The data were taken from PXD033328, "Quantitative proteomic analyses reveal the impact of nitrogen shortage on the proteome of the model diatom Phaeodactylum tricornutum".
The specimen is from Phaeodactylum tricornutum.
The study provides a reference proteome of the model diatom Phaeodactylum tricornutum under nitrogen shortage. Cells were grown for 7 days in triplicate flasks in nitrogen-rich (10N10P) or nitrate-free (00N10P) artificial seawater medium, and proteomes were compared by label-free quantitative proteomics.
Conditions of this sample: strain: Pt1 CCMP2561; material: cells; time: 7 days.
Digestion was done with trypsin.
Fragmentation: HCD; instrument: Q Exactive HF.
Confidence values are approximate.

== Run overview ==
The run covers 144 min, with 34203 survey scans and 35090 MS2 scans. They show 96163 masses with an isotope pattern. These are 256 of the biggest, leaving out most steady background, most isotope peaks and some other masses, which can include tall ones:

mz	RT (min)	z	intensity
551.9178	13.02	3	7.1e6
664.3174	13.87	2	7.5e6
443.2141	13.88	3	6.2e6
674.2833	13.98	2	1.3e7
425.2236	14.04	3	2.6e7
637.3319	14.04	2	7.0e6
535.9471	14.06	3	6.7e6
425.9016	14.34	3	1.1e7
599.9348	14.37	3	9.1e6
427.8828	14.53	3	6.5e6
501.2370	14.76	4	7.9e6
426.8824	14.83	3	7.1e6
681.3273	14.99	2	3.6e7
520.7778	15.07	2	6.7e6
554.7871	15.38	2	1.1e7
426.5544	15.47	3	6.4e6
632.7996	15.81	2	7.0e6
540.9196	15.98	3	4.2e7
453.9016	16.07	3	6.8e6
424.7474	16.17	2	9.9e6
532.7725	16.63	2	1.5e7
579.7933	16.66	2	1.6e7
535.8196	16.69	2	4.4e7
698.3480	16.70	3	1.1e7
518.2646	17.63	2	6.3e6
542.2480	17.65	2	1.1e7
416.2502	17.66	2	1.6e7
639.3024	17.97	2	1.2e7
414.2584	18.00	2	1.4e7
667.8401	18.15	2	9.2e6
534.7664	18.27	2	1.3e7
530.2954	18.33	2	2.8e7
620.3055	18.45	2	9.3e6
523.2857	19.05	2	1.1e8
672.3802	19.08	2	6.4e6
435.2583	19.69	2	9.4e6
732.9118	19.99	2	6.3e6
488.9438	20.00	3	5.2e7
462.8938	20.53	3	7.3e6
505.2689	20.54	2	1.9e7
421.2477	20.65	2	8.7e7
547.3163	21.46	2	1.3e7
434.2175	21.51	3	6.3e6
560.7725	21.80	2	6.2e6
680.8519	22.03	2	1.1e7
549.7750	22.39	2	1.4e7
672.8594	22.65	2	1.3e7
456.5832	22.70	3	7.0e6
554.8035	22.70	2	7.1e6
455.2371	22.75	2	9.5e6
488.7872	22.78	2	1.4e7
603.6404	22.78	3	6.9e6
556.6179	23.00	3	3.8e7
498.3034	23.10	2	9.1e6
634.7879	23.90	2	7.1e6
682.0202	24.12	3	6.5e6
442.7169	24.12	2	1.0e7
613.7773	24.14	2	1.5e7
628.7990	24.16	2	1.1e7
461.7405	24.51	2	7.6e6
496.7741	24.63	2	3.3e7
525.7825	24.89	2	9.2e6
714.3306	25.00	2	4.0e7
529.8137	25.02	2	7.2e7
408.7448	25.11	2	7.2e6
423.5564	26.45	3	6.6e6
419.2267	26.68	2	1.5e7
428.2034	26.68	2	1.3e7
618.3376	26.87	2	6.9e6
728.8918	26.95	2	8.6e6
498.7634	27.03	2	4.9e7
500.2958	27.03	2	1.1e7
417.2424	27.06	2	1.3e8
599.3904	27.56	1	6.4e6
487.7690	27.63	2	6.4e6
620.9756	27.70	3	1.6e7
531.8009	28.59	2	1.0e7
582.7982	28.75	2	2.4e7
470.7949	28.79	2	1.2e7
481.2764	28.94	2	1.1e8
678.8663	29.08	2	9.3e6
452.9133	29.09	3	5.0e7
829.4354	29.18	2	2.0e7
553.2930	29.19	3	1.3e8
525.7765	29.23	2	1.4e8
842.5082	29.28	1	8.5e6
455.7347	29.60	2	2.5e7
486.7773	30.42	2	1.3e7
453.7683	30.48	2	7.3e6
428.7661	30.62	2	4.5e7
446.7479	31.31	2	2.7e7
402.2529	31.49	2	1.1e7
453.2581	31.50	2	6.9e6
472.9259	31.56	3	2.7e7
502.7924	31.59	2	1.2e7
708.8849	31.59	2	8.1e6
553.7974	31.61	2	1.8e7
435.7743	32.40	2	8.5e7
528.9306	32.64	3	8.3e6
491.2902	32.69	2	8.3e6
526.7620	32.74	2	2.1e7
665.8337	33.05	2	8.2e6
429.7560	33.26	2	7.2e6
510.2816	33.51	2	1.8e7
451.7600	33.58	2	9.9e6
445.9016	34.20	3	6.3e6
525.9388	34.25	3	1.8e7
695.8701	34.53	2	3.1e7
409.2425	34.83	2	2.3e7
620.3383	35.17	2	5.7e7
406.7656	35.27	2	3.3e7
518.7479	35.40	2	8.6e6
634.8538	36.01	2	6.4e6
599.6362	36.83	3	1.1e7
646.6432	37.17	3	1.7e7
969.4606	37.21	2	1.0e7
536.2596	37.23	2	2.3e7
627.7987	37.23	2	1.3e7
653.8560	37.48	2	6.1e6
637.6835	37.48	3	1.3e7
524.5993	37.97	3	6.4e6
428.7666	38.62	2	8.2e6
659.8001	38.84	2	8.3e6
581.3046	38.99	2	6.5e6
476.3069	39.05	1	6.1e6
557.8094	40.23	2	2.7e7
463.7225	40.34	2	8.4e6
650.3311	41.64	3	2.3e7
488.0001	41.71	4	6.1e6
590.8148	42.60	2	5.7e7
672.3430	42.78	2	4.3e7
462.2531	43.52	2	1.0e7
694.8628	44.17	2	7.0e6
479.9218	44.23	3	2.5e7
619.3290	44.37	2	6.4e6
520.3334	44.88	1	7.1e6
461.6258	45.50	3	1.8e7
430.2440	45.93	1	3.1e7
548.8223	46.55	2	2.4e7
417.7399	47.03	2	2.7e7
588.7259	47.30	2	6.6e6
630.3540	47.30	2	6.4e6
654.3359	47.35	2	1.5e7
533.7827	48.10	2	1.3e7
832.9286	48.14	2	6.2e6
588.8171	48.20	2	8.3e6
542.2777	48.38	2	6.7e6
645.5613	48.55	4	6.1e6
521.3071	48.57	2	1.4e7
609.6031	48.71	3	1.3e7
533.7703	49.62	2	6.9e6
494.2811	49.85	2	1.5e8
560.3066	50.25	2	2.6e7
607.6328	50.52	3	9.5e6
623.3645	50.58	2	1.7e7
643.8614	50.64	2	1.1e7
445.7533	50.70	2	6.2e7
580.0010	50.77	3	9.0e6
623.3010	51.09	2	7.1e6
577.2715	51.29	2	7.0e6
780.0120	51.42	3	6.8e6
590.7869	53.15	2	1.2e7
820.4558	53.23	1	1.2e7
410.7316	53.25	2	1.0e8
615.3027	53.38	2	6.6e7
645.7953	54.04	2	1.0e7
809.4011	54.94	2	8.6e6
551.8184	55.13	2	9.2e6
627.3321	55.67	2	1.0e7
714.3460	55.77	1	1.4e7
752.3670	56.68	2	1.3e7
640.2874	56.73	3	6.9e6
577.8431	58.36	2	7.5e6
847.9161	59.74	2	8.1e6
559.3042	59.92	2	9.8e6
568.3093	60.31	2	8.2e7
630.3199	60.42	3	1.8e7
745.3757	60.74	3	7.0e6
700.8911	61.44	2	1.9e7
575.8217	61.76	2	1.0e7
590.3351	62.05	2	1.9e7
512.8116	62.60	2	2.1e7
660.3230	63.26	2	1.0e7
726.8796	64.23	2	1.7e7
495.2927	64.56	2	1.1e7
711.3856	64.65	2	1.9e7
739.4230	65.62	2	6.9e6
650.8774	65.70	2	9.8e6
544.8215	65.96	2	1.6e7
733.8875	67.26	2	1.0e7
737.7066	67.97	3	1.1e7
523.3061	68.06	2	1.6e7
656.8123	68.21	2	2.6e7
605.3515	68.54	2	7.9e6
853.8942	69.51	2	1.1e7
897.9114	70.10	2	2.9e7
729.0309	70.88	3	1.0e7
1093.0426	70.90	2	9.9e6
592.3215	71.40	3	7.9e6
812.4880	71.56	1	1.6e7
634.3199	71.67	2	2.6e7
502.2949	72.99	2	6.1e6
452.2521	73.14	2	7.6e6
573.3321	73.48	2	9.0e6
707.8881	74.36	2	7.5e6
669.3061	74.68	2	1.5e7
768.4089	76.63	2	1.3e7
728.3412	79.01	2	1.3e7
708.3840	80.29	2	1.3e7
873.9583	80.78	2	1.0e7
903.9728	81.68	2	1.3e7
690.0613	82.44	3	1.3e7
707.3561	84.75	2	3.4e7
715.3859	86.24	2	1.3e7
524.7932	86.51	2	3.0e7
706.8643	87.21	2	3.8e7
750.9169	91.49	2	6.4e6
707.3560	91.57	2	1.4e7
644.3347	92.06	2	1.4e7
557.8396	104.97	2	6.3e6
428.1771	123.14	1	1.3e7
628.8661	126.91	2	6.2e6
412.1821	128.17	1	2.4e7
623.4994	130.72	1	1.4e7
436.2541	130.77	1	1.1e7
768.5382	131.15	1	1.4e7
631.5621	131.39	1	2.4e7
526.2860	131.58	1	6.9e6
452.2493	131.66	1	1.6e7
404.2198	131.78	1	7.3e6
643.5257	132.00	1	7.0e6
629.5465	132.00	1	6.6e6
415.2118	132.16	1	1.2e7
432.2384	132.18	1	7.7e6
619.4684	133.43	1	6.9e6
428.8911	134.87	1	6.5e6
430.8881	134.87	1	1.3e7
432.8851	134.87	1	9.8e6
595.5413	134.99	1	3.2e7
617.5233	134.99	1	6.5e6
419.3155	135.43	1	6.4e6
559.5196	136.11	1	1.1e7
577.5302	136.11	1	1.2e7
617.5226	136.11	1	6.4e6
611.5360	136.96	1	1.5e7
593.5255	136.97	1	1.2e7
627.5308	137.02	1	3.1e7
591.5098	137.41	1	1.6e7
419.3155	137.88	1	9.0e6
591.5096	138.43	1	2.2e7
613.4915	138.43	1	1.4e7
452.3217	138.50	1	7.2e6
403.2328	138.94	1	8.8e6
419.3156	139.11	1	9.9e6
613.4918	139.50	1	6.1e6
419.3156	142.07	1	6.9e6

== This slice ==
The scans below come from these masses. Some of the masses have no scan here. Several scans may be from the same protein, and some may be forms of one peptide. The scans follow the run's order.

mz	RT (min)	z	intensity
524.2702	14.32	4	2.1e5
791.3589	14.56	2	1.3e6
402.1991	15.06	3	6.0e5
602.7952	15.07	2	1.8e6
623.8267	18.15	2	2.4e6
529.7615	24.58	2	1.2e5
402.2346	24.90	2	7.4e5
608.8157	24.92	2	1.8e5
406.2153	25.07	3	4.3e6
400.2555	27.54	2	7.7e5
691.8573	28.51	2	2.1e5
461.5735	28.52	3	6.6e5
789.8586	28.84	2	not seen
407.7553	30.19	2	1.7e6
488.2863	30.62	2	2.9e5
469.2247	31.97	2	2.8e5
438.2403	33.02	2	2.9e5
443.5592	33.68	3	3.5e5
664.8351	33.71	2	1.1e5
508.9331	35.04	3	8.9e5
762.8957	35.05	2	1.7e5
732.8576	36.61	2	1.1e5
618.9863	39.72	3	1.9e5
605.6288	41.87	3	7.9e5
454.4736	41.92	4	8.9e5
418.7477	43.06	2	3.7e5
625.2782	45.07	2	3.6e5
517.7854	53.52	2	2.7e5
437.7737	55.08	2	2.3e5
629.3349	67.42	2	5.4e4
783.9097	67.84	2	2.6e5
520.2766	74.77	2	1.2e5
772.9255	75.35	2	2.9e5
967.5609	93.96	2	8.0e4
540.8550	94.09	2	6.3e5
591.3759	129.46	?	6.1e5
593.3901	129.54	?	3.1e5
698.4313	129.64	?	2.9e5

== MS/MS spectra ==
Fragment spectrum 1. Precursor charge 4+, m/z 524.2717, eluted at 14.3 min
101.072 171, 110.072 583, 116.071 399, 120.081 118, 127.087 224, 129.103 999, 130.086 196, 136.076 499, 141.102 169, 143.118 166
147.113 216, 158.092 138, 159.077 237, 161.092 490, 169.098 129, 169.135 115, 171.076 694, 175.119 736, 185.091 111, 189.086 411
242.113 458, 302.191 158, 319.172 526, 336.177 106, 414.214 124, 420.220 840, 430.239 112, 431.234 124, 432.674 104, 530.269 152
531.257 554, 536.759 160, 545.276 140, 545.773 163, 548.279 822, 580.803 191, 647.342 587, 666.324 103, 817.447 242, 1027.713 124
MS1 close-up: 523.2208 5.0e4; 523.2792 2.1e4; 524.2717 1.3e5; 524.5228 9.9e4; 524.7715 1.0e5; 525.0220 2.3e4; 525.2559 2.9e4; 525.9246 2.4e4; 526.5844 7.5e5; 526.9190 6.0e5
Annotation: 175.119 is y1; 319.172 is y3; 420.220 is y4; 548.279 is y5; 647.342 is y6; 817.447 is y8; 189.086 is b2; 158.092 is y1-17; 530.269 is y5-18; 531.257 is y5-17; 171.076 is b2-18; 242.113 is b3-18; 666.324 is b13-17(2+); 161.092 is a2; 141.102 is int. AP-28; 159.077 is int. SA; 169.098 is int. AP; 101.072 is immonium Q; 110.072 is immonium H
First choice: TSAPPHTDKQDVAVVQTSGR
Confidence: 0.90
Protein: Bifunctional lysine-specific demethylase and histidyl-hydroxylase (PHATR_46687, B5Y3G4)

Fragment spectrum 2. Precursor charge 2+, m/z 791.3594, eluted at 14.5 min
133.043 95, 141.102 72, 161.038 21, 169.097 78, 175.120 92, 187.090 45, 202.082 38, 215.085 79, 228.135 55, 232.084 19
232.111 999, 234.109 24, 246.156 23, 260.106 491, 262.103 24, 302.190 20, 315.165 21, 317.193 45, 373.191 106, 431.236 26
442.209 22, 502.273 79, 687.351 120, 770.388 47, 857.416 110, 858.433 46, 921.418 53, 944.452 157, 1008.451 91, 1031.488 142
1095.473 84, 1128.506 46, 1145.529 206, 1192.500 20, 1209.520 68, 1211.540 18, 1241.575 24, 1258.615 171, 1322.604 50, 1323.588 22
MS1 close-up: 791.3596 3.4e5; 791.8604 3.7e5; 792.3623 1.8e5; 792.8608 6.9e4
Annotation: 175.120 is y1; 246.156 is y2; 317.193 is y3; 431.236 is y4; 502.273 is y5; 687.351 is y7; 921.418 is y9; 1008.451 is y10; 1095.473 is y11; 1209.520 is y12; 1322.604 is y13; 260.106 is b2; 373.191 is b3; 770.388 is y8-64; 857.416 is y9-64; 944.452 is y10-64; 1031.488 is y11-64; 1145.529 is y12-64; 1192.500 is y12-17; 1258.615 is y13-64; 133.043 is a1; 232.111 is a2; 202.082 is int. NS; 228.135 is int. LN; 262.103 is int. SSS; 315.165 is int. LNS
First choice: C(+57.02)VLNSSSM(+15.99)GQANAAR
Confidence: 0.99
Protein: Thylakoid lumenal 17.4 kDa protein, chloroplastic (PHATRDRAFT_55176, B7GDP8)

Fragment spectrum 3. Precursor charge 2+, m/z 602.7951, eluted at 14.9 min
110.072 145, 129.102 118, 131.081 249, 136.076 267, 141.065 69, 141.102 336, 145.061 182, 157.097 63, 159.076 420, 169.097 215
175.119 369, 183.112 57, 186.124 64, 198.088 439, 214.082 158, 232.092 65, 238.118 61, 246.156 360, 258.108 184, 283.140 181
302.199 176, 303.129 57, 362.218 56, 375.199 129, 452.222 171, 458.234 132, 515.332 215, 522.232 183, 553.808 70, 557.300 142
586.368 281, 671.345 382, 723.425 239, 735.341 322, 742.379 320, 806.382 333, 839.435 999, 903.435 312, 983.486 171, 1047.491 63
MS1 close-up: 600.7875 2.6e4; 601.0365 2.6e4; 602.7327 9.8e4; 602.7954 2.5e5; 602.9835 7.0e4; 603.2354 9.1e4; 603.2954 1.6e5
Annotation: 175.119 is y1; 246.156 is y2; 515.332 is y5; 586.368 is y6; 723.425 is y7; 362.218 is y7(2+); 186.124 is a3; 553.808 is precursor-98(2+); 110.072 is immonium H
First choice: GGVT(+79.97)SHAAVVAR
Confidence: 0.65
Could also be: GGVTS(+79.97)HAAVVAR, 0.25
Protein: pyruvate, phosphate dikinase (PPdK, B7G585)

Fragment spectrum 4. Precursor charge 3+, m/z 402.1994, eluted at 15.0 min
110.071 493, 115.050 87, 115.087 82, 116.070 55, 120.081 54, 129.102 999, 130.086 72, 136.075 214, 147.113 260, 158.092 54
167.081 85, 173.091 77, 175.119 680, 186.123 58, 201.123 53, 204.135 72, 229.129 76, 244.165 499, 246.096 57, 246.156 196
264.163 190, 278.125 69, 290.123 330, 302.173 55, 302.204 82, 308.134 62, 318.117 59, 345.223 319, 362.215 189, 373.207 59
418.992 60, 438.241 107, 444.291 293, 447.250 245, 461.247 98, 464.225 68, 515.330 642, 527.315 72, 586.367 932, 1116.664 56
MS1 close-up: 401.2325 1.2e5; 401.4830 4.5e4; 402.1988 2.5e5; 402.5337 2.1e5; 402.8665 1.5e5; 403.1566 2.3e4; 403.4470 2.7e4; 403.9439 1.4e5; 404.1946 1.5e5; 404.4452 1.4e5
Annotation: 175.119 is y1; 246.156 is y2; 345.223 is y3; 444.291 is y4; 515.330 is y5; 586.367 is y6; 362.215 is y7(2+); 115.050 is b2; 158.092 is y1-17; 229.129 is y2-17; 447.250 is y9-98(2+); 186.123 is a3; 110.071 is immonium H
First choice: GGVT(+79.97)SHAAVVAR
Confidence: 0.65
Could also be: GGVTS(+79.97)HAAVVAR, 0.30
Protein: pyruvate, phosphate dikinase (PPdK, B7G585)

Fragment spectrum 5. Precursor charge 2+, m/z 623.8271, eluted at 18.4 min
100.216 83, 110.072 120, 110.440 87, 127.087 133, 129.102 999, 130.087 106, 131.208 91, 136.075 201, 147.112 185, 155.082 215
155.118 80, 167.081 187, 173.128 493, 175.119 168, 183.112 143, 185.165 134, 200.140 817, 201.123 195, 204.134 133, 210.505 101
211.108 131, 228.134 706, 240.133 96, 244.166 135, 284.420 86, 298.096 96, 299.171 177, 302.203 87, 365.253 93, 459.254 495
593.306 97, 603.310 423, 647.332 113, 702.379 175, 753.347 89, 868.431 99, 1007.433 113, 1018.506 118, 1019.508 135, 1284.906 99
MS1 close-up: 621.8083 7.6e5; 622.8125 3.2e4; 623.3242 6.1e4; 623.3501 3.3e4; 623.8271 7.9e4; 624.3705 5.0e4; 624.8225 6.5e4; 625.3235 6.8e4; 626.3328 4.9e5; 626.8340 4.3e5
Annotation: 147.112 is y1; 204.134 is y2; 459.254 is y5; 603.310 is y7; 702.379 is y8; 1018.506 is y12; 228.134 is b2; 299.171 is b3; 129.102 is y1-18; 130.087 is y1-17; 211.108 is b2-17; 200.140 is a2; 1019.508 is y12+i
First choice: NLASSAVGSPTGGK isolated at M+1
Confidence: 0.99
Protein: WW domain-containing protein (PHATR_43786, B5Y5W1)

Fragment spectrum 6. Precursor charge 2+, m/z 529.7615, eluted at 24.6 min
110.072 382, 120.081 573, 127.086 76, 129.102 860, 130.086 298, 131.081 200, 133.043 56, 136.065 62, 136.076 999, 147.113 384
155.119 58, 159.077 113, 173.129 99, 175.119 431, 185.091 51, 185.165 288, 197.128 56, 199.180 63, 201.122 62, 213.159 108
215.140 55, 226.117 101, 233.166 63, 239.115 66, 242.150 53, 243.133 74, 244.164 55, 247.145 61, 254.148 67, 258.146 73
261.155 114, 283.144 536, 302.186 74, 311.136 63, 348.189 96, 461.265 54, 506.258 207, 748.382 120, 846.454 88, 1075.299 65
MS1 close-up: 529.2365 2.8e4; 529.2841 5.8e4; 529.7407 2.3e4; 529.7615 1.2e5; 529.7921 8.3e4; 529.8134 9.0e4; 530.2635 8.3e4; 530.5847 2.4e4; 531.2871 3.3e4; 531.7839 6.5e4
Annotation: 147.113 is y1; 261.155 is y2; 348.189 is y3; 506.258 is y5; 748.382 is y7; 311.136 is b2; 129.102 is y1-18; 130.086 is y1-17; 283.144 is a2; 131.081 is int. SA-28; 159.077 is int. SA; 215.140 is int. IE-28; 243.133 is int. IE; 120.081 is immonium F; 136.076 is immonium Y
First choice: YFIESASNK
Confidence: 0.99
Protein: Methyltransferase type 11 domain-containing protein (PTTT1_LOCUS7345, A0A8J9SPL4)

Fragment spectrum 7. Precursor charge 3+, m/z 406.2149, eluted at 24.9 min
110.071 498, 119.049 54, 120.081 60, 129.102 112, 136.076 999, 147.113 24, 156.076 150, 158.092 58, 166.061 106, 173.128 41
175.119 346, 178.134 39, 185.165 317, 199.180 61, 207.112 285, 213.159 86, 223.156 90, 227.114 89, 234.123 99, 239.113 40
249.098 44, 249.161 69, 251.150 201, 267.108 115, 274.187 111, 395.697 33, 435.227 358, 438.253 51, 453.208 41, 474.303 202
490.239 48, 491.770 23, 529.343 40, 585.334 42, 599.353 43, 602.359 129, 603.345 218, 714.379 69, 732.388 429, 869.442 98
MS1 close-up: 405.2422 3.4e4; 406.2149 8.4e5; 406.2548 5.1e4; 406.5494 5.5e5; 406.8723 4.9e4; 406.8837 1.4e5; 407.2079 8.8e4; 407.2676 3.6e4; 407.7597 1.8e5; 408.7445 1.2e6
Annotation: 175.119 is y1; 274.187 is y2; 474.303 is y4; 603.345 is y5; 732.388 is y6; 869.442 is y7; 435.227 is y7(2+); 491.770 is y8(2+); 158.092 is y1-17; 585.334 is y5-18; 714.379 is y6-18; 234.123 is b4-18(2+); 207.112 is a2; 185.165 is int. IV-28; 213.159 is int. IV; 223.156 is int. LH-28; 239.113 is int. HE-28; 249.098 is int. HE-18; 251.150 is int. LH; 267.108 is int. HE; 110.071 is immonium H; 136.076 is immonium Y
First choice: AYLHEESIVR
Confidence: 0.99
Protein: Magnesium-protoporphyrin IX methyltransferase C-terminal domain-containing protein (PTTT1_LOCUS48475, A0A8J9X7X2)

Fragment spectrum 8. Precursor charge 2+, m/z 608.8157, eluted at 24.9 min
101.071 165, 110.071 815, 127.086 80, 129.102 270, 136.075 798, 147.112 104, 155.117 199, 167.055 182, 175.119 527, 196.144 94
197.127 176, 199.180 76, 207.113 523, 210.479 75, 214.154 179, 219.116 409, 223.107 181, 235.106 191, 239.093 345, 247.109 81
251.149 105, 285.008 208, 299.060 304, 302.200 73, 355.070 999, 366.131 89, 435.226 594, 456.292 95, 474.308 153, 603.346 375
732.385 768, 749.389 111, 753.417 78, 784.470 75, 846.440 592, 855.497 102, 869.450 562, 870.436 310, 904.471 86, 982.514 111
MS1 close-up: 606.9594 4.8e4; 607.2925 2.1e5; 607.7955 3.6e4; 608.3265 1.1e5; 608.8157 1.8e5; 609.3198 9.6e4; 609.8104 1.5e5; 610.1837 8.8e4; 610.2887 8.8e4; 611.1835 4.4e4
Same neutral mass as scan 7, at another charge and at about the same time. Recurring here: that scan's y1, y4, y5, y6, y7 and y7(2+).
Annotation: 175.119 is y1; 474.308 is y4; 603.346 is y5; 732.385 is y6; 869.450 is y7; 435.226 is y7(2+); 982.514 is y8; 235.106 is b2; 456.292 is y4-18; 207.113 is a2; 251.149 is int. LH; 110.071 is immonium H; 136.075 is immonium Y
First choice: AYLHEESIVR
Confidence: 0.90
Protein: Magnesium-protoporphyrin IX methyltransferase C-terminal domain-containing protein (PTTT1_LOCUS48475, A0A8J9X7X2)

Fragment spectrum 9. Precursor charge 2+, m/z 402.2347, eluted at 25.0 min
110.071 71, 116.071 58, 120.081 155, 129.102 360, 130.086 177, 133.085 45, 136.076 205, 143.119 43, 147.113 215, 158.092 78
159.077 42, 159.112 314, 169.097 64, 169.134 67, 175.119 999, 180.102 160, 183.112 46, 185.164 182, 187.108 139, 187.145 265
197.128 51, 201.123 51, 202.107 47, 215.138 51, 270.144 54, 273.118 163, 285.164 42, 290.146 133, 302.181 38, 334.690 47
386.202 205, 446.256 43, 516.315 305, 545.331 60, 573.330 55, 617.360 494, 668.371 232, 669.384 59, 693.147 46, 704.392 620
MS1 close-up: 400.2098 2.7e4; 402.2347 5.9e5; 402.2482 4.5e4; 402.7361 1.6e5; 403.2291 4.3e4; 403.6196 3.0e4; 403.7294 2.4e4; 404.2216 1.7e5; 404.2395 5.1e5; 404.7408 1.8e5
Annotation: 175.119 is y1; 290.146 is y2; 516.315 is y4; 617.360 is y5; 704.392 is y6; 187.108 is b2; 158.092 is y1-17; 273.118 is y2-17; 386.202 is y3-17; 169.097 is b2-18; 270.144 is b3-18; 159.112 is a2; 187.145 is int. TL-28; 197.128 is int. TL-18; 215.138 is int. TL
First choice: VSTLLDR
Confidence: 0.90
Protein: Glucokinase (PTTT1_LOCUS22872, A0A8J9X3H7)

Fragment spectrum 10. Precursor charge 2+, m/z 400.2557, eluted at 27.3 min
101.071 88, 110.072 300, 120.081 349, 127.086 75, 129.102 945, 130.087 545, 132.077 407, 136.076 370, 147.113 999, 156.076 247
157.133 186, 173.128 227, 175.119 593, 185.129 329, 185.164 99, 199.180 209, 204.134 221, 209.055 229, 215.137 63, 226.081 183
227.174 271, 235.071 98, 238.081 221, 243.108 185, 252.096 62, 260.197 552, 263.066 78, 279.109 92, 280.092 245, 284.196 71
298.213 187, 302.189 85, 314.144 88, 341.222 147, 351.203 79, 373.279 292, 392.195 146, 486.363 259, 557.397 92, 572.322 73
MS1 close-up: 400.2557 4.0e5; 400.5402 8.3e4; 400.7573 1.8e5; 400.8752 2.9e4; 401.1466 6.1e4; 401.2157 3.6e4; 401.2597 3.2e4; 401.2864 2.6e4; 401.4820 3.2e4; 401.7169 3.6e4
Annotation: 147.113 is y1; 260.197 is y2; 373.279 is y3; 486.363 is y4; 557.397 is y5; 243.108 is b2; 314.144 is b3; 129.102 is y1-18; 130.087 is y1-17; 226.081 is b2-17; 298.213 is int. ALL; 101.071 is immonium Q
First choice: NQALLIK
Confidence: 0.99
Protein: pyruvate, phosphate dikinase (PPdK, B7G585)

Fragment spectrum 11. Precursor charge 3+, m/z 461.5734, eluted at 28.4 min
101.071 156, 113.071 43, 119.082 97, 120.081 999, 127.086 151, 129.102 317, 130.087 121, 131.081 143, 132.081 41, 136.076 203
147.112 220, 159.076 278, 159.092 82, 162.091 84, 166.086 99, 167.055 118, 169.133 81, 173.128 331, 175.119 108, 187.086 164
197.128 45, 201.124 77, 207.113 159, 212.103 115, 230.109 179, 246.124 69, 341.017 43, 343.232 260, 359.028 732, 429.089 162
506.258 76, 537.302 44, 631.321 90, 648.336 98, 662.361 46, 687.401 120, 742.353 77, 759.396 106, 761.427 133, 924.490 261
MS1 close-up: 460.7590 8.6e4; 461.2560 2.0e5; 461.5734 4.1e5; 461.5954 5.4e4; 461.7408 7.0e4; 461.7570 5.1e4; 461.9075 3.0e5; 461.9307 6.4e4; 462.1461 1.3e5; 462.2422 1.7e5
Annotation: 166.086 is y1; 506.258 is y4; 662.361 is y5; 761.427 is y6; 924.490 is y7; 159.076 is b2; 230.109 is b3; 212.103 is b3-18; 131.081 is a2; 101.071 is immonium Q; 120.081 is immonium F; 136.076 is immonium Y
First choice: TGATQYVRPDKF
Confidence: 0.99
Protein: WW domain-containing protein (PHATR_43786, B5Y5W1)

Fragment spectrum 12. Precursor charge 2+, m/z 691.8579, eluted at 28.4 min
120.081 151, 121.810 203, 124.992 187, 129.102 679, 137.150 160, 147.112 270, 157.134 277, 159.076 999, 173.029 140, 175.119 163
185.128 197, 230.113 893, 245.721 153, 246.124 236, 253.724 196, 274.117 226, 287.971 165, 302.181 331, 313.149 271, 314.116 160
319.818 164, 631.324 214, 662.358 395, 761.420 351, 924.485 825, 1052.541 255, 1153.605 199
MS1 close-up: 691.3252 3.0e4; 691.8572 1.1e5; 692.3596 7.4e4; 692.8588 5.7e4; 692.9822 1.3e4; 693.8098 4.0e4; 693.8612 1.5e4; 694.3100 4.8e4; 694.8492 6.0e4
Same neutral mass as scan 11, at another charge and at about the same time. Recurring here: that scan's b2, b3, y5, y6 and y7.
Annotation: 662.358 is y5; 761.420 is y6; 924.485 is y7; 1052.541 is y8; 1153.605 is y9; 159.076 is b2; 230.113 is b3; 313.149 is b4-18; 120.081 is immonium F
First choice: TGATQYVRPDKF
Confidence: 0.95
Protein: WW domain-containing protein (PHATR_43786, B5Y5W1)

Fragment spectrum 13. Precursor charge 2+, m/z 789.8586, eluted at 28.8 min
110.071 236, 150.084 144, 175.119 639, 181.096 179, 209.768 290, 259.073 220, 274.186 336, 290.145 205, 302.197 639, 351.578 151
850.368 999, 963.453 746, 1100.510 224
Annotation: 175.119 is y1; 290.145 is y2; 850.368 is y7; 963.453 is y8; 1100.510 is y9; 259.073 is b2-18; 110.071 is immonium H
First choice: EM(+15.99)VTHLC(+57.02)SLAEDR isolated at M+2
Confidence: 0.90
Protein: Magnesium-protoporphyrin IX methyltransferase C-terminal domain-containing protein (PTTT1_LOCUS48475, A0A8J9X7X2)

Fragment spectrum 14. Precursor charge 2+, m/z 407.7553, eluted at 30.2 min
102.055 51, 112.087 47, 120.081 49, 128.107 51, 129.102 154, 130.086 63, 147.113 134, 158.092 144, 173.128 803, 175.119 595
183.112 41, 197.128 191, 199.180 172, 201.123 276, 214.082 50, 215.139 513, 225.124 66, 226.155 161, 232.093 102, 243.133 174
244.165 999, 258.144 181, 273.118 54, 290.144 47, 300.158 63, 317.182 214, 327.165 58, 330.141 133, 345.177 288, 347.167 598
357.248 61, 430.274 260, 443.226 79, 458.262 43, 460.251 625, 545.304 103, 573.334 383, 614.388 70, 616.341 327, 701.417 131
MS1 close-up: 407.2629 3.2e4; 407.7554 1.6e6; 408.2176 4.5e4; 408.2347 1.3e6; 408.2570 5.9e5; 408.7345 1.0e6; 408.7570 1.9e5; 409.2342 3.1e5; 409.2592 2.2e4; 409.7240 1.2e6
Annotation: 147.113 is y1; 244.165 is y2; 357.248 is y3; 614.388 is y6; 701.417 is y7; 201.123 is b2; 345.177 is b4; 458.262 is b5; 129.102 is y1-18; 130.086 is y1-17; 226.155 is y2-18; 183.112 is b2-18; 327.165 is b4-18; 173.128 is a2; 317.182 is a4; 214.082 is int. SSG-18; 232.093 is int. SSG; 258.144 is int. SGL
First choice: ISSGLIPK
Confidence: 0.99
Protein: WW domain-containing protein (PHATR_43786, B5Y5W1)

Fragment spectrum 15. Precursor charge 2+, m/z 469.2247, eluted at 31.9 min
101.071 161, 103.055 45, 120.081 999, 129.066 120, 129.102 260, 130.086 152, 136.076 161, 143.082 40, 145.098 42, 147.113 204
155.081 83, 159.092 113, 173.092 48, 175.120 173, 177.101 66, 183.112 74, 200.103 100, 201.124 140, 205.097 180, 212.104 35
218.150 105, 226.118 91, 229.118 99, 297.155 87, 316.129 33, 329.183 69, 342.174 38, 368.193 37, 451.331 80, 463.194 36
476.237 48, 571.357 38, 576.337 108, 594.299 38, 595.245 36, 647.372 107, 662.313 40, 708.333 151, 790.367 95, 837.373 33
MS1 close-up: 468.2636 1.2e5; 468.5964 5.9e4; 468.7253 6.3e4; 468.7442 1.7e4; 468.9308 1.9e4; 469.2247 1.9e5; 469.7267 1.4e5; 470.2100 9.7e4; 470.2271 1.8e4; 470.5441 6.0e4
Annotation: 147.113 is y1; 218.150 is y2; 476.237 is y4; 662.313 is y5; 790.367 is y7; 205.097 is b2; 129.102 is y1-18; 130.086 is y1-17; 201.124 is y2-17; 329.183 is y3-18; 177.101 is a2; 316.129 is int. WE; 120.081 is immonium F; 159.092 is immonium W
First choice: FGAWEEAK
Confidence: 0.99
Protein: Uncharacterized protein (PHATRDRAFT_44724, B7FVE9)
Likely also present: GAAAAATAAVAGTATVK/3 at m/z 467.93, with 129.066 is b2; 200.103 is b3; 342.174 is b5; 576.337 is y6; 647.372 is y7

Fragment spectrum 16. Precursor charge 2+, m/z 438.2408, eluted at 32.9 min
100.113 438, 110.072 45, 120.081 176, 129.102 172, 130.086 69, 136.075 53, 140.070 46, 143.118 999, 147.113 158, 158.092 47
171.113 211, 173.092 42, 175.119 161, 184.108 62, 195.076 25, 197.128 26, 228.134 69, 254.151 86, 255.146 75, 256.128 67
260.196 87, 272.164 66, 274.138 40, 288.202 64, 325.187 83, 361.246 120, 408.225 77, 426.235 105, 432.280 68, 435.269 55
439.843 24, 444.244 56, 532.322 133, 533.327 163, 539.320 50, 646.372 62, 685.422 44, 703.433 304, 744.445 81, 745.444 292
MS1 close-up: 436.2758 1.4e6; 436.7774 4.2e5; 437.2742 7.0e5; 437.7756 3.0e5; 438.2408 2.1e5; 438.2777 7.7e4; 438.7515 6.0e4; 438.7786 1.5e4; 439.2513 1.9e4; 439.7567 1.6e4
Annotation: 175.119 is y1; 288.202 is y2; 435.269 is y3; 532.322 is y4; 646.372 is y5; 158.092 is y1-17; 120.081 is immonium F
First choice: QTNPFLR
Confidence: 0.90
Protein: hydroxyacylglutathione hydrolase (GLO_2, B7GDI1)

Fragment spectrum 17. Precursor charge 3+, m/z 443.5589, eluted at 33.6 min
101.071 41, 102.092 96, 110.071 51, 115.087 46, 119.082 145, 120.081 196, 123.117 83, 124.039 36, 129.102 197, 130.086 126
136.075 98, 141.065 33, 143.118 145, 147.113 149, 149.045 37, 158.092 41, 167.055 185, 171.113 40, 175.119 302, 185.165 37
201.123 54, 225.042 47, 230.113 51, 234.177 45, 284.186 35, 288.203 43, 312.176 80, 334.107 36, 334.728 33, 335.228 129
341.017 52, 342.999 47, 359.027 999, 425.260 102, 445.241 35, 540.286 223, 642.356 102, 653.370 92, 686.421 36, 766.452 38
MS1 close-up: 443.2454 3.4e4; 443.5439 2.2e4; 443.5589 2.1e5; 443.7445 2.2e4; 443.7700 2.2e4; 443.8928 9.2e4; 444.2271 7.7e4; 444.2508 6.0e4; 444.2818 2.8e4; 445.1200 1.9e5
Annotation: 175.119 is y1; 312.176 is y2; 425.260 is y3; 540.286 is y4; 653.370 is y5; 766.452 is y6; 230.113 is b2; 158.092 is y1-17; 334.107 is int. GM(+15.99)E; 101.071 is immonium Q; 110.071 is immonium H
First choice: TQGM(+15.99)ELLDIHR
Confidence: 0.99
Protein: Bifunctional lysine-specific demethylase and histidyl-hydroxylase (PHATR_46687, B5Y3G4)

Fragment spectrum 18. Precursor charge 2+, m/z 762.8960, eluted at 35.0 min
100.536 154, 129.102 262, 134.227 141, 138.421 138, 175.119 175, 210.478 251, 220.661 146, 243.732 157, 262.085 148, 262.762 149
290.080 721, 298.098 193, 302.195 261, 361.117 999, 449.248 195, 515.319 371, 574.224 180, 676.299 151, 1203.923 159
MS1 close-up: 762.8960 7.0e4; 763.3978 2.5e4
Annotation: 515.319 is y5; 290.080 is b2; 361.117 is b3; 574.224 is b5; 129.102 is y1-18; 262.085 is a2
First choice: C(+57.02)EAVNVISHPLASK
Confidence: 0.90
Protein: H/ACA ribonucleoprotein complex subunit 2 (PTTT1_LOCUS7665, A0A8J9X1T8)

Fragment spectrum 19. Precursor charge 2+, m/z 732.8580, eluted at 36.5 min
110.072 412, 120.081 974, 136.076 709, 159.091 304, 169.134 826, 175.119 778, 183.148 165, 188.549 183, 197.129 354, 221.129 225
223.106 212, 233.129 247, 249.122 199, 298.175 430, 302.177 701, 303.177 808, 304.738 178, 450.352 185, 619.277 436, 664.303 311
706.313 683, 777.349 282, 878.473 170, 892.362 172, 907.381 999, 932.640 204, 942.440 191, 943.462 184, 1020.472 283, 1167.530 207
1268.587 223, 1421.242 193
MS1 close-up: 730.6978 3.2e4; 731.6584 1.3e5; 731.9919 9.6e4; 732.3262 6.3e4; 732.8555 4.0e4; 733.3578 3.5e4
Annotation: 175.119 is y1; 664.303 is y6; 907.381 is y9; 1020.472 is y10; 1167.530 is y11; 1268.587 is y12; 197.129 is b2; 298.175 is b3; 169.134 is a2; 221.129 is int. TF-28; 249.122 is int. TF; 120.081 is immonium F
First choice: PVTFLGGESSSNNR
Confidence: 0.90
Protein: Methyltransferase type 11 domain-containing protein (PTTT1_LOCUS7345, A0A8J9SPL4)

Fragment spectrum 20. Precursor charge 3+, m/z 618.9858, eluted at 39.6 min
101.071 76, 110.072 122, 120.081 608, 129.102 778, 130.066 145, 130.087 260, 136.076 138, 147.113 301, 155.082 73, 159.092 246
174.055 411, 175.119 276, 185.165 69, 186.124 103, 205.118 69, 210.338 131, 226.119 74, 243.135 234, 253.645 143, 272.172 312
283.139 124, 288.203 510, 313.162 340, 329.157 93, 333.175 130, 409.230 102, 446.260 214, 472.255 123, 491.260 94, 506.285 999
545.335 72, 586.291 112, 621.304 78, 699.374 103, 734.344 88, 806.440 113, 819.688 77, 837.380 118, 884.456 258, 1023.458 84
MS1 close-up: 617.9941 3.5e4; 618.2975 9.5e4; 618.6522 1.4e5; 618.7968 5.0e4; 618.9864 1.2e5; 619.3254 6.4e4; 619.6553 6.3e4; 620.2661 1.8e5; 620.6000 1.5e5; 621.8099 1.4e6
Annotation: 147.113 is y1; 333.175 is y3; 446.260 is y4; 545.335 is y5; 806.440 is y7; 186.124 is b2; 472.255 is b5; 734.344 is b7; 129.102 is y1-18; 130.087 is y1-17; 130.066 is y2-17(2+); 101.071 is immonium Q; 120.081 is immonium F
First choice: KGQGTFDADKNFVLGEK isolated at M+1
Confidence: 0.99
Protein: Uncharacterized protein (PTTT1_LOCUS5100, A0A8J9T5Q5)

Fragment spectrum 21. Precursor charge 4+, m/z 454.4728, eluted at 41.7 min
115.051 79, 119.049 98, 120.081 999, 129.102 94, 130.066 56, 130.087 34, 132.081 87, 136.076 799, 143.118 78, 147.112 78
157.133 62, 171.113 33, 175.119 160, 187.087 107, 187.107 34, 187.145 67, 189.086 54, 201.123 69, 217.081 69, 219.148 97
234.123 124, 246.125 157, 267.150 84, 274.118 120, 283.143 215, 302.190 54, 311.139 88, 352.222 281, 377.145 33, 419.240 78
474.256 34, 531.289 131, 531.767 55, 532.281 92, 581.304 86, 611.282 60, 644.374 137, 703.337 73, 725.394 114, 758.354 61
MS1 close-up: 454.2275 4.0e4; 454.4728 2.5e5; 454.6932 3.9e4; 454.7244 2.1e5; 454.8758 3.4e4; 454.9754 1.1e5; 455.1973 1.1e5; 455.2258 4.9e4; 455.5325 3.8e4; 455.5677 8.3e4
Annotation: 175.119 is y1; 419.240 is y3; 352.222 is y5(2+); 474.256 is y7(2+); 531.767 is y8(2+); 581.304 is y9(2+); 703.337 is y11(2+); 311.139 is b2; 283.143 is a2; 120.081 is immonium F; 136.076 is immonium Y
First choice: YFVDEVDEDKRPFR
Confidence: 0.99
Protein: Large ribosomal subunit protein uL18 C-terminal eukaryotes domain-containing protein (PTTT1_LOCUS2792, A0A8J9RYD6)

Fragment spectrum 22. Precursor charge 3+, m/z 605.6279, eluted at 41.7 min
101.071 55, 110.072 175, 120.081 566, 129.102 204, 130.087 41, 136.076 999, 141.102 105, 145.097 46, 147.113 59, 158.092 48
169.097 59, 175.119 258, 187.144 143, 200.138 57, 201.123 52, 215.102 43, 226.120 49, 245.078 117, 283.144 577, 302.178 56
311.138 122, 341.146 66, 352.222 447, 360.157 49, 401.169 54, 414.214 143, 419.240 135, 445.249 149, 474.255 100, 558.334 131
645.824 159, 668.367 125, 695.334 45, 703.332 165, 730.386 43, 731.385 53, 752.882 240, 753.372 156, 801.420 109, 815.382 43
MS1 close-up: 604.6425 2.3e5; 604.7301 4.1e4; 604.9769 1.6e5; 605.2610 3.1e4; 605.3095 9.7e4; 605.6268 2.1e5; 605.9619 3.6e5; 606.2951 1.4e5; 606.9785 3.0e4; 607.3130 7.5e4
Same neutral mass as scan 21, in a different charge state and at about the same time. Recurring here: that scan's b2, y1, y3, y5(2+), y7(2+) and y11(2+).
Annotation: 175.119 is y1; 419.240 is y3; 352.222 is y5(2+); 474.255 is y7(2+); 645.824 is y10(2+); 703.332 is y11(2+); 311.138 is b2; 158.092 is y1-17; 283.144 is a2; 215.102 is int. VD; 245.078 is int. DE; 120.081 is immonium F; 136.076 is immonium Y
First choice: YFVDEVDEDKRPFR
Confidence: 0.99
Protein: Large ribosomal subunit protein uL18 C-terminal eukaryotes domain-containing protein (PTTT1_LOCUS2792, A0A8J9RYD6)
Likely also present: YLHPSTDVPAGDIGVGGR/3 at m/z 604.31, with 414.214 is b3; 445.249 is y5; 558.334 is y6; 730.386 is y8; 801.420 is y9

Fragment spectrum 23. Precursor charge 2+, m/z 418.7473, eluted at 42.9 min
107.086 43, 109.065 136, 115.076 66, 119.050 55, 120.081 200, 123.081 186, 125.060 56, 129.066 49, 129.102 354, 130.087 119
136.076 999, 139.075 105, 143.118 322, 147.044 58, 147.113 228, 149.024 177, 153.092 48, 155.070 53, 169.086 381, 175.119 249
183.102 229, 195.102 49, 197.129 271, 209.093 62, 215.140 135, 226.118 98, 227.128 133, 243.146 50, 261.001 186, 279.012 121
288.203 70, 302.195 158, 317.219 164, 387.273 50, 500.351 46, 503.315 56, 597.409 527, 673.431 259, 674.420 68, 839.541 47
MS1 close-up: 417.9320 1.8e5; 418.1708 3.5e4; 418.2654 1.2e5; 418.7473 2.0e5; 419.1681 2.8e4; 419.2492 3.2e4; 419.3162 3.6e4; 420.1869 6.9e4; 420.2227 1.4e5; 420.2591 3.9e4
Annotation: 147.113 is y1; 317.219 is y3; 503.315 is y5; 673.431 is y7; 129.102 is y1-18; 130.087 is y1-17; 136.076 is immonium Y
First choice: YGLSVGLK
Confidence: 0.95
Protein: Large ribosomal subunit protein uL18 C-terminal eukaryotes domain-containing protein (PTTT1_LOCUS2792, A0A8J9RYD6)

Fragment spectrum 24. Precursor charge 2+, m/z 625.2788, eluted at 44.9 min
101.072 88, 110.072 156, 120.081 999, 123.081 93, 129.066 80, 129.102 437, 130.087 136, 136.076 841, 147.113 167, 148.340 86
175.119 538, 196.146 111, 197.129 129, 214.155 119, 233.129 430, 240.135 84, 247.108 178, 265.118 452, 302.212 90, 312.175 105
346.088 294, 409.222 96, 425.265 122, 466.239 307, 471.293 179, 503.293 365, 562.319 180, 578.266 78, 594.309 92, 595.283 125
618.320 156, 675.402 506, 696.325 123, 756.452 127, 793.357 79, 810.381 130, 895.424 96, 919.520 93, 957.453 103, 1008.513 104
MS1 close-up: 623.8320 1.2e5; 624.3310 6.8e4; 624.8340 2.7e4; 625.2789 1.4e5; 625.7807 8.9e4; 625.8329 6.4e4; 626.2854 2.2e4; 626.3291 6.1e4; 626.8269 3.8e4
Annotation: 175.119 is y1; 409.222 is y3; 466.239 is y4; 595.283 is y5; 696.325 is y6; 810.381 is y7; 957.453 is y8; 578.266 is y5-17; 793.357 is y7-17; 265.118 is a2; 120.081 is immonium F; 136.076 is immonium Y
First choice: EYFNTEGFSR
Confidence: 0.99
Protein: Magnesium-protoporphyrin IX methyltransferase C-terminal domain-containing protein (PTTT1_LOCUS48475, A0A8J9X7X2)

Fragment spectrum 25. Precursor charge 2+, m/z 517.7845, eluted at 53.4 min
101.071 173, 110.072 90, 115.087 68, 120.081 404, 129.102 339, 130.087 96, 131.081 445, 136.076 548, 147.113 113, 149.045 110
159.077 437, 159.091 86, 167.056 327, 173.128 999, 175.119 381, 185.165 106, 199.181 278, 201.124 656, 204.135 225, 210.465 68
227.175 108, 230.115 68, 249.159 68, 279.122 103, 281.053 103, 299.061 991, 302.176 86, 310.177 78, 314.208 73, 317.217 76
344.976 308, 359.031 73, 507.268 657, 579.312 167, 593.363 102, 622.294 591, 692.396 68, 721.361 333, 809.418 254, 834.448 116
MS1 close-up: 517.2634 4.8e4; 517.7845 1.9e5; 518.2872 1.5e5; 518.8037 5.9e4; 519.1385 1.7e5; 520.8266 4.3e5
Annotation: 175.119 is y1; 507.268 is y5; 622.294 is y6; 721.361 is y7; 834.448 is y8; 201.124 is b2; 314.208 is b3; 173.128 is a2; 199.181 is int. LL-28; 227.175 is int. LL; 120.081 is immonium F
First choice: SLLVDGGFAR
Confidence: 0.99
Protein: Methyltransferase type 11 domain-containing protein (PTTT1_LOCUS7345, A0A8J9SPL4)

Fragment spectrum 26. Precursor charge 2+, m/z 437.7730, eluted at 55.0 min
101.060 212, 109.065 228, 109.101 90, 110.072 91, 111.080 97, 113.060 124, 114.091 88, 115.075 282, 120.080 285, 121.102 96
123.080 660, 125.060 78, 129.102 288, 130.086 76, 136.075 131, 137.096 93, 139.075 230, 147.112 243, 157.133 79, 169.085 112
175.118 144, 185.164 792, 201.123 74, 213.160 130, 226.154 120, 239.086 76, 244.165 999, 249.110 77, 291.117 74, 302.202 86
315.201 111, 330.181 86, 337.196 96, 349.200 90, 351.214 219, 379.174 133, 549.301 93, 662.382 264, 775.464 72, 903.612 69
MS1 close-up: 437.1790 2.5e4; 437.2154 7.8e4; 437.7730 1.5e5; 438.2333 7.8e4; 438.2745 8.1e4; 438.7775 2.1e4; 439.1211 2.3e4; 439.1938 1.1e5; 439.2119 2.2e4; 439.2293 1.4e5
Annotation: 147.112 is y1; 244.165 is y2; 315.201 is y3; 549.301 is y5; 662.382 is y6; 775.464 is y7; 213.160 is b2; 129.102 is y1-18; 130.086 is y1-17; 226.154 is y2-18; 185.164 is a2; 201.123 is int. IS; 120.080 is immonium F
First choice: VLISFAPK
Confidence: 0.99
Protein: Magnesium-protoporphyrin IX methyltransferase C-terminal domain-containing protein (PTTT1_LOCUS48475, A0A8J9X7X2)

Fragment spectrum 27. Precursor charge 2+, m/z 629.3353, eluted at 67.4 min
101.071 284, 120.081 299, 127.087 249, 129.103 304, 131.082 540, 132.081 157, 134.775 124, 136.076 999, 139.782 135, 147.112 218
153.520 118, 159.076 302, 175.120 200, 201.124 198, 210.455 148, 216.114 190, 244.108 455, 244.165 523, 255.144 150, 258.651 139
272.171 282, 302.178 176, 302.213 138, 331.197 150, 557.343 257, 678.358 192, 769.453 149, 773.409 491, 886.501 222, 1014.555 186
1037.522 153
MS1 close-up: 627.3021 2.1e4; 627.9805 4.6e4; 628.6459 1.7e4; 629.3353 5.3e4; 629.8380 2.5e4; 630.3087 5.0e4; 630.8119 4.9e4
Annotation: 175.120 is y1; 272.171 is y2; 557.343 is y5; 773.409 is y7; 886.501 is y8; 1014.555 is y9; 244.108 is b2; 255.144 is y2-17; 216.114 is a2; 101.071 is immonium Q
First choice: GWQITDVSVPR
Confidence: 0.99
Protein: Bifunctional lysine-specific demethylase and histidyl-hydroxylase (PHATR_46687, B5Y3G4)

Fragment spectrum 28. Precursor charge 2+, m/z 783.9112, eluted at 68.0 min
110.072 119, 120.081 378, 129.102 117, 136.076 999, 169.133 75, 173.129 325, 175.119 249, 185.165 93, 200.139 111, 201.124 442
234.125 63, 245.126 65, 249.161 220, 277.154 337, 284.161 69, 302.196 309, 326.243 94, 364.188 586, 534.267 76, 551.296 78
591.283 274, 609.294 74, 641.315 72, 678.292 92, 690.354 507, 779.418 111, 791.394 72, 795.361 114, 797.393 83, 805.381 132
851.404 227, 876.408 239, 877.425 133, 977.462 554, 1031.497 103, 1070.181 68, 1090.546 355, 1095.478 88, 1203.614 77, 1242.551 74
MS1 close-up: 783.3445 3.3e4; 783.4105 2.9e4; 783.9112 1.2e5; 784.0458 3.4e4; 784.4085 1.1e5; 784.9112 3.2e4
Annotation: 175.119 is y1; 534.267 is y5; 591.283 is y6; 690.354 is y7; 805.381 is y8; 876.408 is y9; 977.462 is y10; 1090.546 is y11; 1203.614 is y12; 201.124 is b2; 364.188 is b3; 245.126 is y2-17; 173.129 is a2; 249.161 is int. IY-28; 277.154 is int. IY; 136.076 is immonium Y
First choice: SIYLLTADVGGTNSR
Confidence: 0.99
Protein: Glucokinase (PTTT1_LOCUS22872, A0A8J9X3H7)

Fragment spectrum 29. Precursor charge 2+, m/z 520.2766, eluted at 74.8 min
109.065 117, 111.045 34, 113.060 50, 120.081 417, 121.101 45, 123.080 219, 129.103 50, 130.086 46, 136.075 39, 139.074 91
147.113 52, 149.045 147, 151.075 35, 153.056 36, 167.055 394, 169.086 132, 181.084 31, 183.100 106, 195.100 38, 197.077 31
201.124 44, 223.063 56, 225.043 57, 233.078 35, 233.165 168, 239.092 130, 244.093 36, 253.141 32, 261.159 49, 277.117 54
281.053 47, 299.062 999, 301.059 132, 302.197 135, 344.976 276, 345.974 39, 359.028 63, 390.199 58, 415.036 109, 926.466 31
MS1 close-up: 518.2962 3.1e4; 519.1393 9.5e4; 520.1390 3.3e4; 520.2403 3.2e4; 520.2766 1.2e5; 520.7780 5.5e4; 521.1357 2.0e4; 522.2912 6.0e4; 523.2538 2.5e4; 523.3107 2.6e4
Annotation: 147.113 is y1; 926.466 is y7; 261.159 is b2; 390.199 is b3; 129.103 is y1-18; 130.086 is y1-17; 233.165 is a2; 120.081 is immonium F
First choice: LFEFLNEK
Confidence: 0.95
Protein: Glucokinase (PTTT1_LOCUS22872, A0A8J9X3H7)

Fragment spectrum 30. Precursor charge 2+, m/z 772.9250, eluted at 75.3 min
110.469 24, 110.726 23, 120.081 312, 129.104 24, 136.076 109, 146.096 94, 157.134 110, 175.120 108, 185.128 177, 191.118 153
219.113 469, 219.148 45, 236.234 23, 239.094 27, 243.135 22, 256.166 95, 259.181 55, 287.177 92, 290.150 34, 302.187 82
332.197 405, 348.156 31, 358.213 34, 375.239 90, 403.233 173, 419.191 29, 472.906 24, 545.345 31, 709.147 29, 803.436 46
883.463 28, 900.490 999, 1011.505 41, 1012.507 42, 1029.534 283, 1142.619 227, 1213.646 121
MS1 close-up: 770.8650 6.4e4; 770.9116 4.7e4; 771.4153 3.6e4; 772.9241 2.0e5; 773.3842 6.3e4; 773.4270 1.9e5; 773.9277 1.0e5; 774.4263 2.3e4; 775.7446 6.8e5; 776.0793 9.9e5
Annotation: 175.120 is y1; 545.345 is y5; 803.436 is y8; 900.490 is y9; 1029.534 is y10; 1142.619 is y11; 1213.646 is y12; 219.113 is b2; 332.197 is b3; 403.233 is b4; 883.463 is y9-17; 1012.507 is y10-17; 191.118 is a2; 375.239 is a4; 157.134 is int. AL-28; 185.128 is int. AL; 243.135 is int. IE; 256.166 is int. ALA; 120.081 is immonium F
First choice: FALAIEPGNSALVSR
Confidence: 0.98
Protein: hydroxyacylglutathione hydrolase (GLO_2, B7GDI1)

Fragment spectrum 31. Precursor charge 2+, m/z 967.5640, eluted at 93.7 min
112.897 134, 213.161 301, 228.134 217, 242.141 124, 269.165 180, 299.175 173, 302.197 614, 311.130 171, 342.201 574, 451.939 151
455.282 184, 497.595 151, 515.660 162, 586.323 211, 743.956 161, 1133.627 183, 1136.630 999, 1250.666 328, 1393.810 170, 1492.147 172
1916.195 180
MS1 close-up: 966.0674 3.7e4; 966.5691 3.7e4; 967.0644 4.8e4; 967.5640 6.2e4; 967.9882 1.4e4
Annotation: 586.323 is y5; 1393.810 is y14; 228.134 is b2; 299.175 is b3
First choice: VQAAGLPVIIAGGLSPENVK isolated at M+1
Confidence: 0.60
Protein: phosphoribosylanthranilate isomerase (PTTT1_LOCUS55183, A0A8J9TPS4), if the peptide is right

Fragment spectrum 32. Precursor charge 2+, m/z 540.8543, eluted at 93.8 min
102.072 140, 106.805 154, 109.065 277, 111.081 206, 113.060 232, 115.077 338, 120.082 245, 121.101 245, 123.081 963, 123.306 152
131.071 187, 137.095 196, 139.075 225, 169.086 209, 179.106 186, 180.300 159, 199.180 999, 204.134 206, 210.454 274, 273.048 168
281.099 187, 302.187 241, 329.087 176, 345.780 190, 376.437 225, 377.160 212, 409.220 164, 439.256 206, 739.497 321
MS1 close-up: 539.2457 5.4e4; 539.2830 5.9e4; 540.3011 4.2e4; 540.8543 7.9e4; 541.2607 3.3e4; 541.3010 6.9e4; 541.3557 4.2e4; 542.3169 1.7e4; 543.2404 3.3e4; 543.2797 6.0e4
Annotation: 204.134 is y2; 739.497 is y7; 439.256 is b4; 199.180 is a2
First choice: LLDPILLVGK
Confidence: 0.90
Protein: Uncharacterized protein (PTTT1_LOCUS29220, A0A8J9SPE2)

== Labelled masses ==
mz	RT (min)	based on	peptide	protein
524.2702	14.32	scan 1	TSAPPHTDKQDVAVVQTSGR	Bifunctional lysine-specific demethylase and histidyl-hydroxylase (B5Y3G4)
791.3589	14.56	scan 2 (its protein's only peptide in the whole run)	C(+57.02)VLNSSSM(+15.99)GQANAAR	Thylakoid lumenal 17.4 kDa protein, chloroplastic (B7GDP8) (rests on one peptide)
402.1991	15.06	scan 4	GGVT(+79.97)SHAAVVAR (site uncertain)	PPdK
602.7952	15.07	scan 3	GGVT(+79.97)SHAAVVAR (site uncertain)	PPdK
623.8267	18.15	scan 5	NLASSAVGSPTGGK isolated at M+1	WW domain-containing protein (B5Y5W1)
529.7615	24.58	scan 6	YFIESASNK	Methyltransferase type 11 domain-containing protein (A0A8J9SPL4)
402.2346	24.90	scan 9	VSTLLDR	Glucokinase (A0A8J9X3H7)
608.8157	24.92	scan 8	AYLHEESIVR	Magnesium-protoporphyrin IX methyltransferase C-terminal domain-containing protein (A0A8J9X7X2)
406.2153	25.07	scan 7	AYLHEESIVR	Magnesium-protoporphyrin IX methyltransferase C-terminal domain-containing protein (A0A8J9X7X2)
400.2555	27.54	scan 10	NQALLIK	PPdK
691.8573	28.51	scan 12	TGATQYVRPDKF	WW domain-containing protein (B5Y5W1)
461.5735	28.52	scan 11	TGATQYVRPDKF	WW domain-containing protein (B5Y5W1)
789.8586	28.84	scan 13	EM(+15.99)VTHLC(+57.02)SLAEDR isolated at M+2	Magnesium-protoporphyrin IX methyltransferase C-terminal domain-containing protein (A0A8J9X7X2)
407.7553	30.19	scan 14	ISSGLIPK	WW domain-containing protein (B5Y5W1)
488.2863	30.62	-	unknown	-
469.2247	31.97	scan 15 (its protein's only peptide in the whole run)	FGAWEEAK	Uncharacterized protein (B7FVE9) (rests on one peptide)
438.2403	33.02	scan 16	QTNPFLR	hydroxyacylglutathione hydrolase (B7GDI1)
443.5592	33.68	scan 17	TQGM(+15.99)ELLDIHR	Bifunctional lysine-specific demethylase and histidyl-hydroxylase (B5Y3G4)
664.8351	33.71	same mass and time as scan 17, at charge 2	TQGM(+15.99)ELLDIHR	Bifunctional lysine-specific demethylase and histidyl-hydroxylase (B5Y3G4)
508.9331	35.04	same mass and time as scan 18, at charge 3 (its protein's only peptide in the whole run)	C(+57.02)EAVNVISHPLASK	H/ACA ribonucleoprotein complex subunit 2 (A0A8J9X1T8) (rests on one peptide)
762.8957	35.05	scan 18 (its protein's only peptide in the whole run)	C(+57.02)EAVNVISHPLASK	H/ACA ribonucleoprotein complex subunit 2 (A0A8J9X1T8) (rests on one peptide)
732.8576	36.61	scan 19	PVTFLGGESSSNNR	Methyltransferase type 11 domain-containing protein (A0A8J9SPL4)
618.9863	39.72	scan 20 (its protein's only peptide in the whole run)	KGQGTFDADKNFVLGEK isolated at M+1	Uncharacterized protein (A0A8J9T5Q5) (rests on one peptide)
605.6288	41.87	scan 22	YFVDEVDEDKRPFR	Large ribosomal subunit protein uL18 C-terminal eukaryotes domain-containing protein (A0A8J9RYD6)
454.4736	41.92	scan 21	YFVDEVDEDKRPFR	Large ribosomal subunit protein uL18 C-terminal eukaryotes domain-containing protein (A0A8J9RYD6)
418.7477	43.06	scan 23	YGLSVGLK	Large ribosomal subunit protein uL18 C-terminal eukaryotes domain-containing protein (A0A8J9RYD6)
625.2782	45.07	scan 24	EYFNTEGFSR	Magnesium-protoporphyrin IX methyltransferase C-terminal domain-containing protein (A0A8J9X7X2)
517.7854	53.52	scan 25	SLLVDGGFAR	Methyltransferase type 11 domain-containing protein (A0A8J9SPL4)
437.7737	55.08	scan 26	VLISFAPK	Magnesium-protoporphyrin IX methyltransferase C-terminal domain-containing protein (A0A8J9X7X2)
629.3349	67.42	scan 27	GWQITDVSVPR	Bifunctional lysine-specific demethylase and histidyl-hydroxylase (B5Y3G4)
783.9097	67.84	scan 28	SIYLLTADVGGTNSR	Glucokinase (A0A8J9X3H7)
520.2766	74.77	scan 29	LFEFLNEK	Glucokinase (A0A8J9X3H7)
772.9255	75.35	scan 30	FALAIEPGNSALVSR	hydroxyacylglutathione hydrolase (B7GDI1)
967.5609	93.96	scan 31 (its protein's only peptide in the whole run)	VQAAGLPVIIAGGLSPENVK isolated at M+1 (uncertain)	phosphoribosylanthranilate isomerase (A0A8J9TPS4), if the peptide is right (rests on one peptide)
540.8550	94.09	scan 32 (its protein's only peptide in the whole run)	LLDPILLVGK	Uncharacterized protein (A0A8J9SPE2) (rests on one peptide)
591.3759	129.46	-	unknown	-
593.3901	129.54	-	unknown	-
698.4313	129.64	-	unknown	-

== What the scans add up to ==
- Scans 1, 17 and 27: 3 peptides of Bifunctional lysine-specific demethylase and histidyl-hydroxylase (PHATR_46687, B5Y3G4). These scans cover residues 169-179, 242-261 and 454-464 of its 626 residues.
- Scans 3, 4 and 10: 2 peptides of pyruvate, phosphate dikinase (PPdK, B7G585). These scans cover residues 559-570 and 824-830 of its 1011 residues.
- Scans 5, 11, 12 and 14: 3 peptides of WW domain-containing protein (PHATR_43786, B5Y5W1). These scans cover residues 171-178, 183-196 and 218-229 of its 229 residues.
- Scans 6, 19 and 25: 3 peptides of Methyltransferase type 11 domain-containing protein (PTTT1_LOCUS7345, A0A8J9SPL4). These scans cover residues 99-112, 117-125 and 381-390 of its 412 residues.
- Scans 7, 8, 13, 24 and 26: 4 peptides of Magnesium-protoporphyrin IX methyltransferase C-terminal domain-containing protein (PTTT1_LOCUS48475, A0A8J9X7X2). These scans cover residues 44-53, 175-195 and 218-227 of its 258 residues.
- Scans 9, 28 and 29: 3 peptides of Glucokinase (PTTT1_LOCUS22872, A0A8J9X3H7). These scans cover residues 7-21, 218-225 and 346-352 of its 429 residues.
- Scans 16 and 30: 2 peptides of hydroxyacylglutathione hydrolase (GLO_2, B7GDI1). These scans cover residues 183-197 and 221-227 of its 262 residues.
- Scans 21, 22 and 23: 2 peptides of Large ribosomal subunit protein uL18 C-terminal eukaryotes domain-containing protein (PTTT1_LOCUS2792, A0A8J9RYD6). These scans cover residues 85-92 and 138-151 of its 304 residues.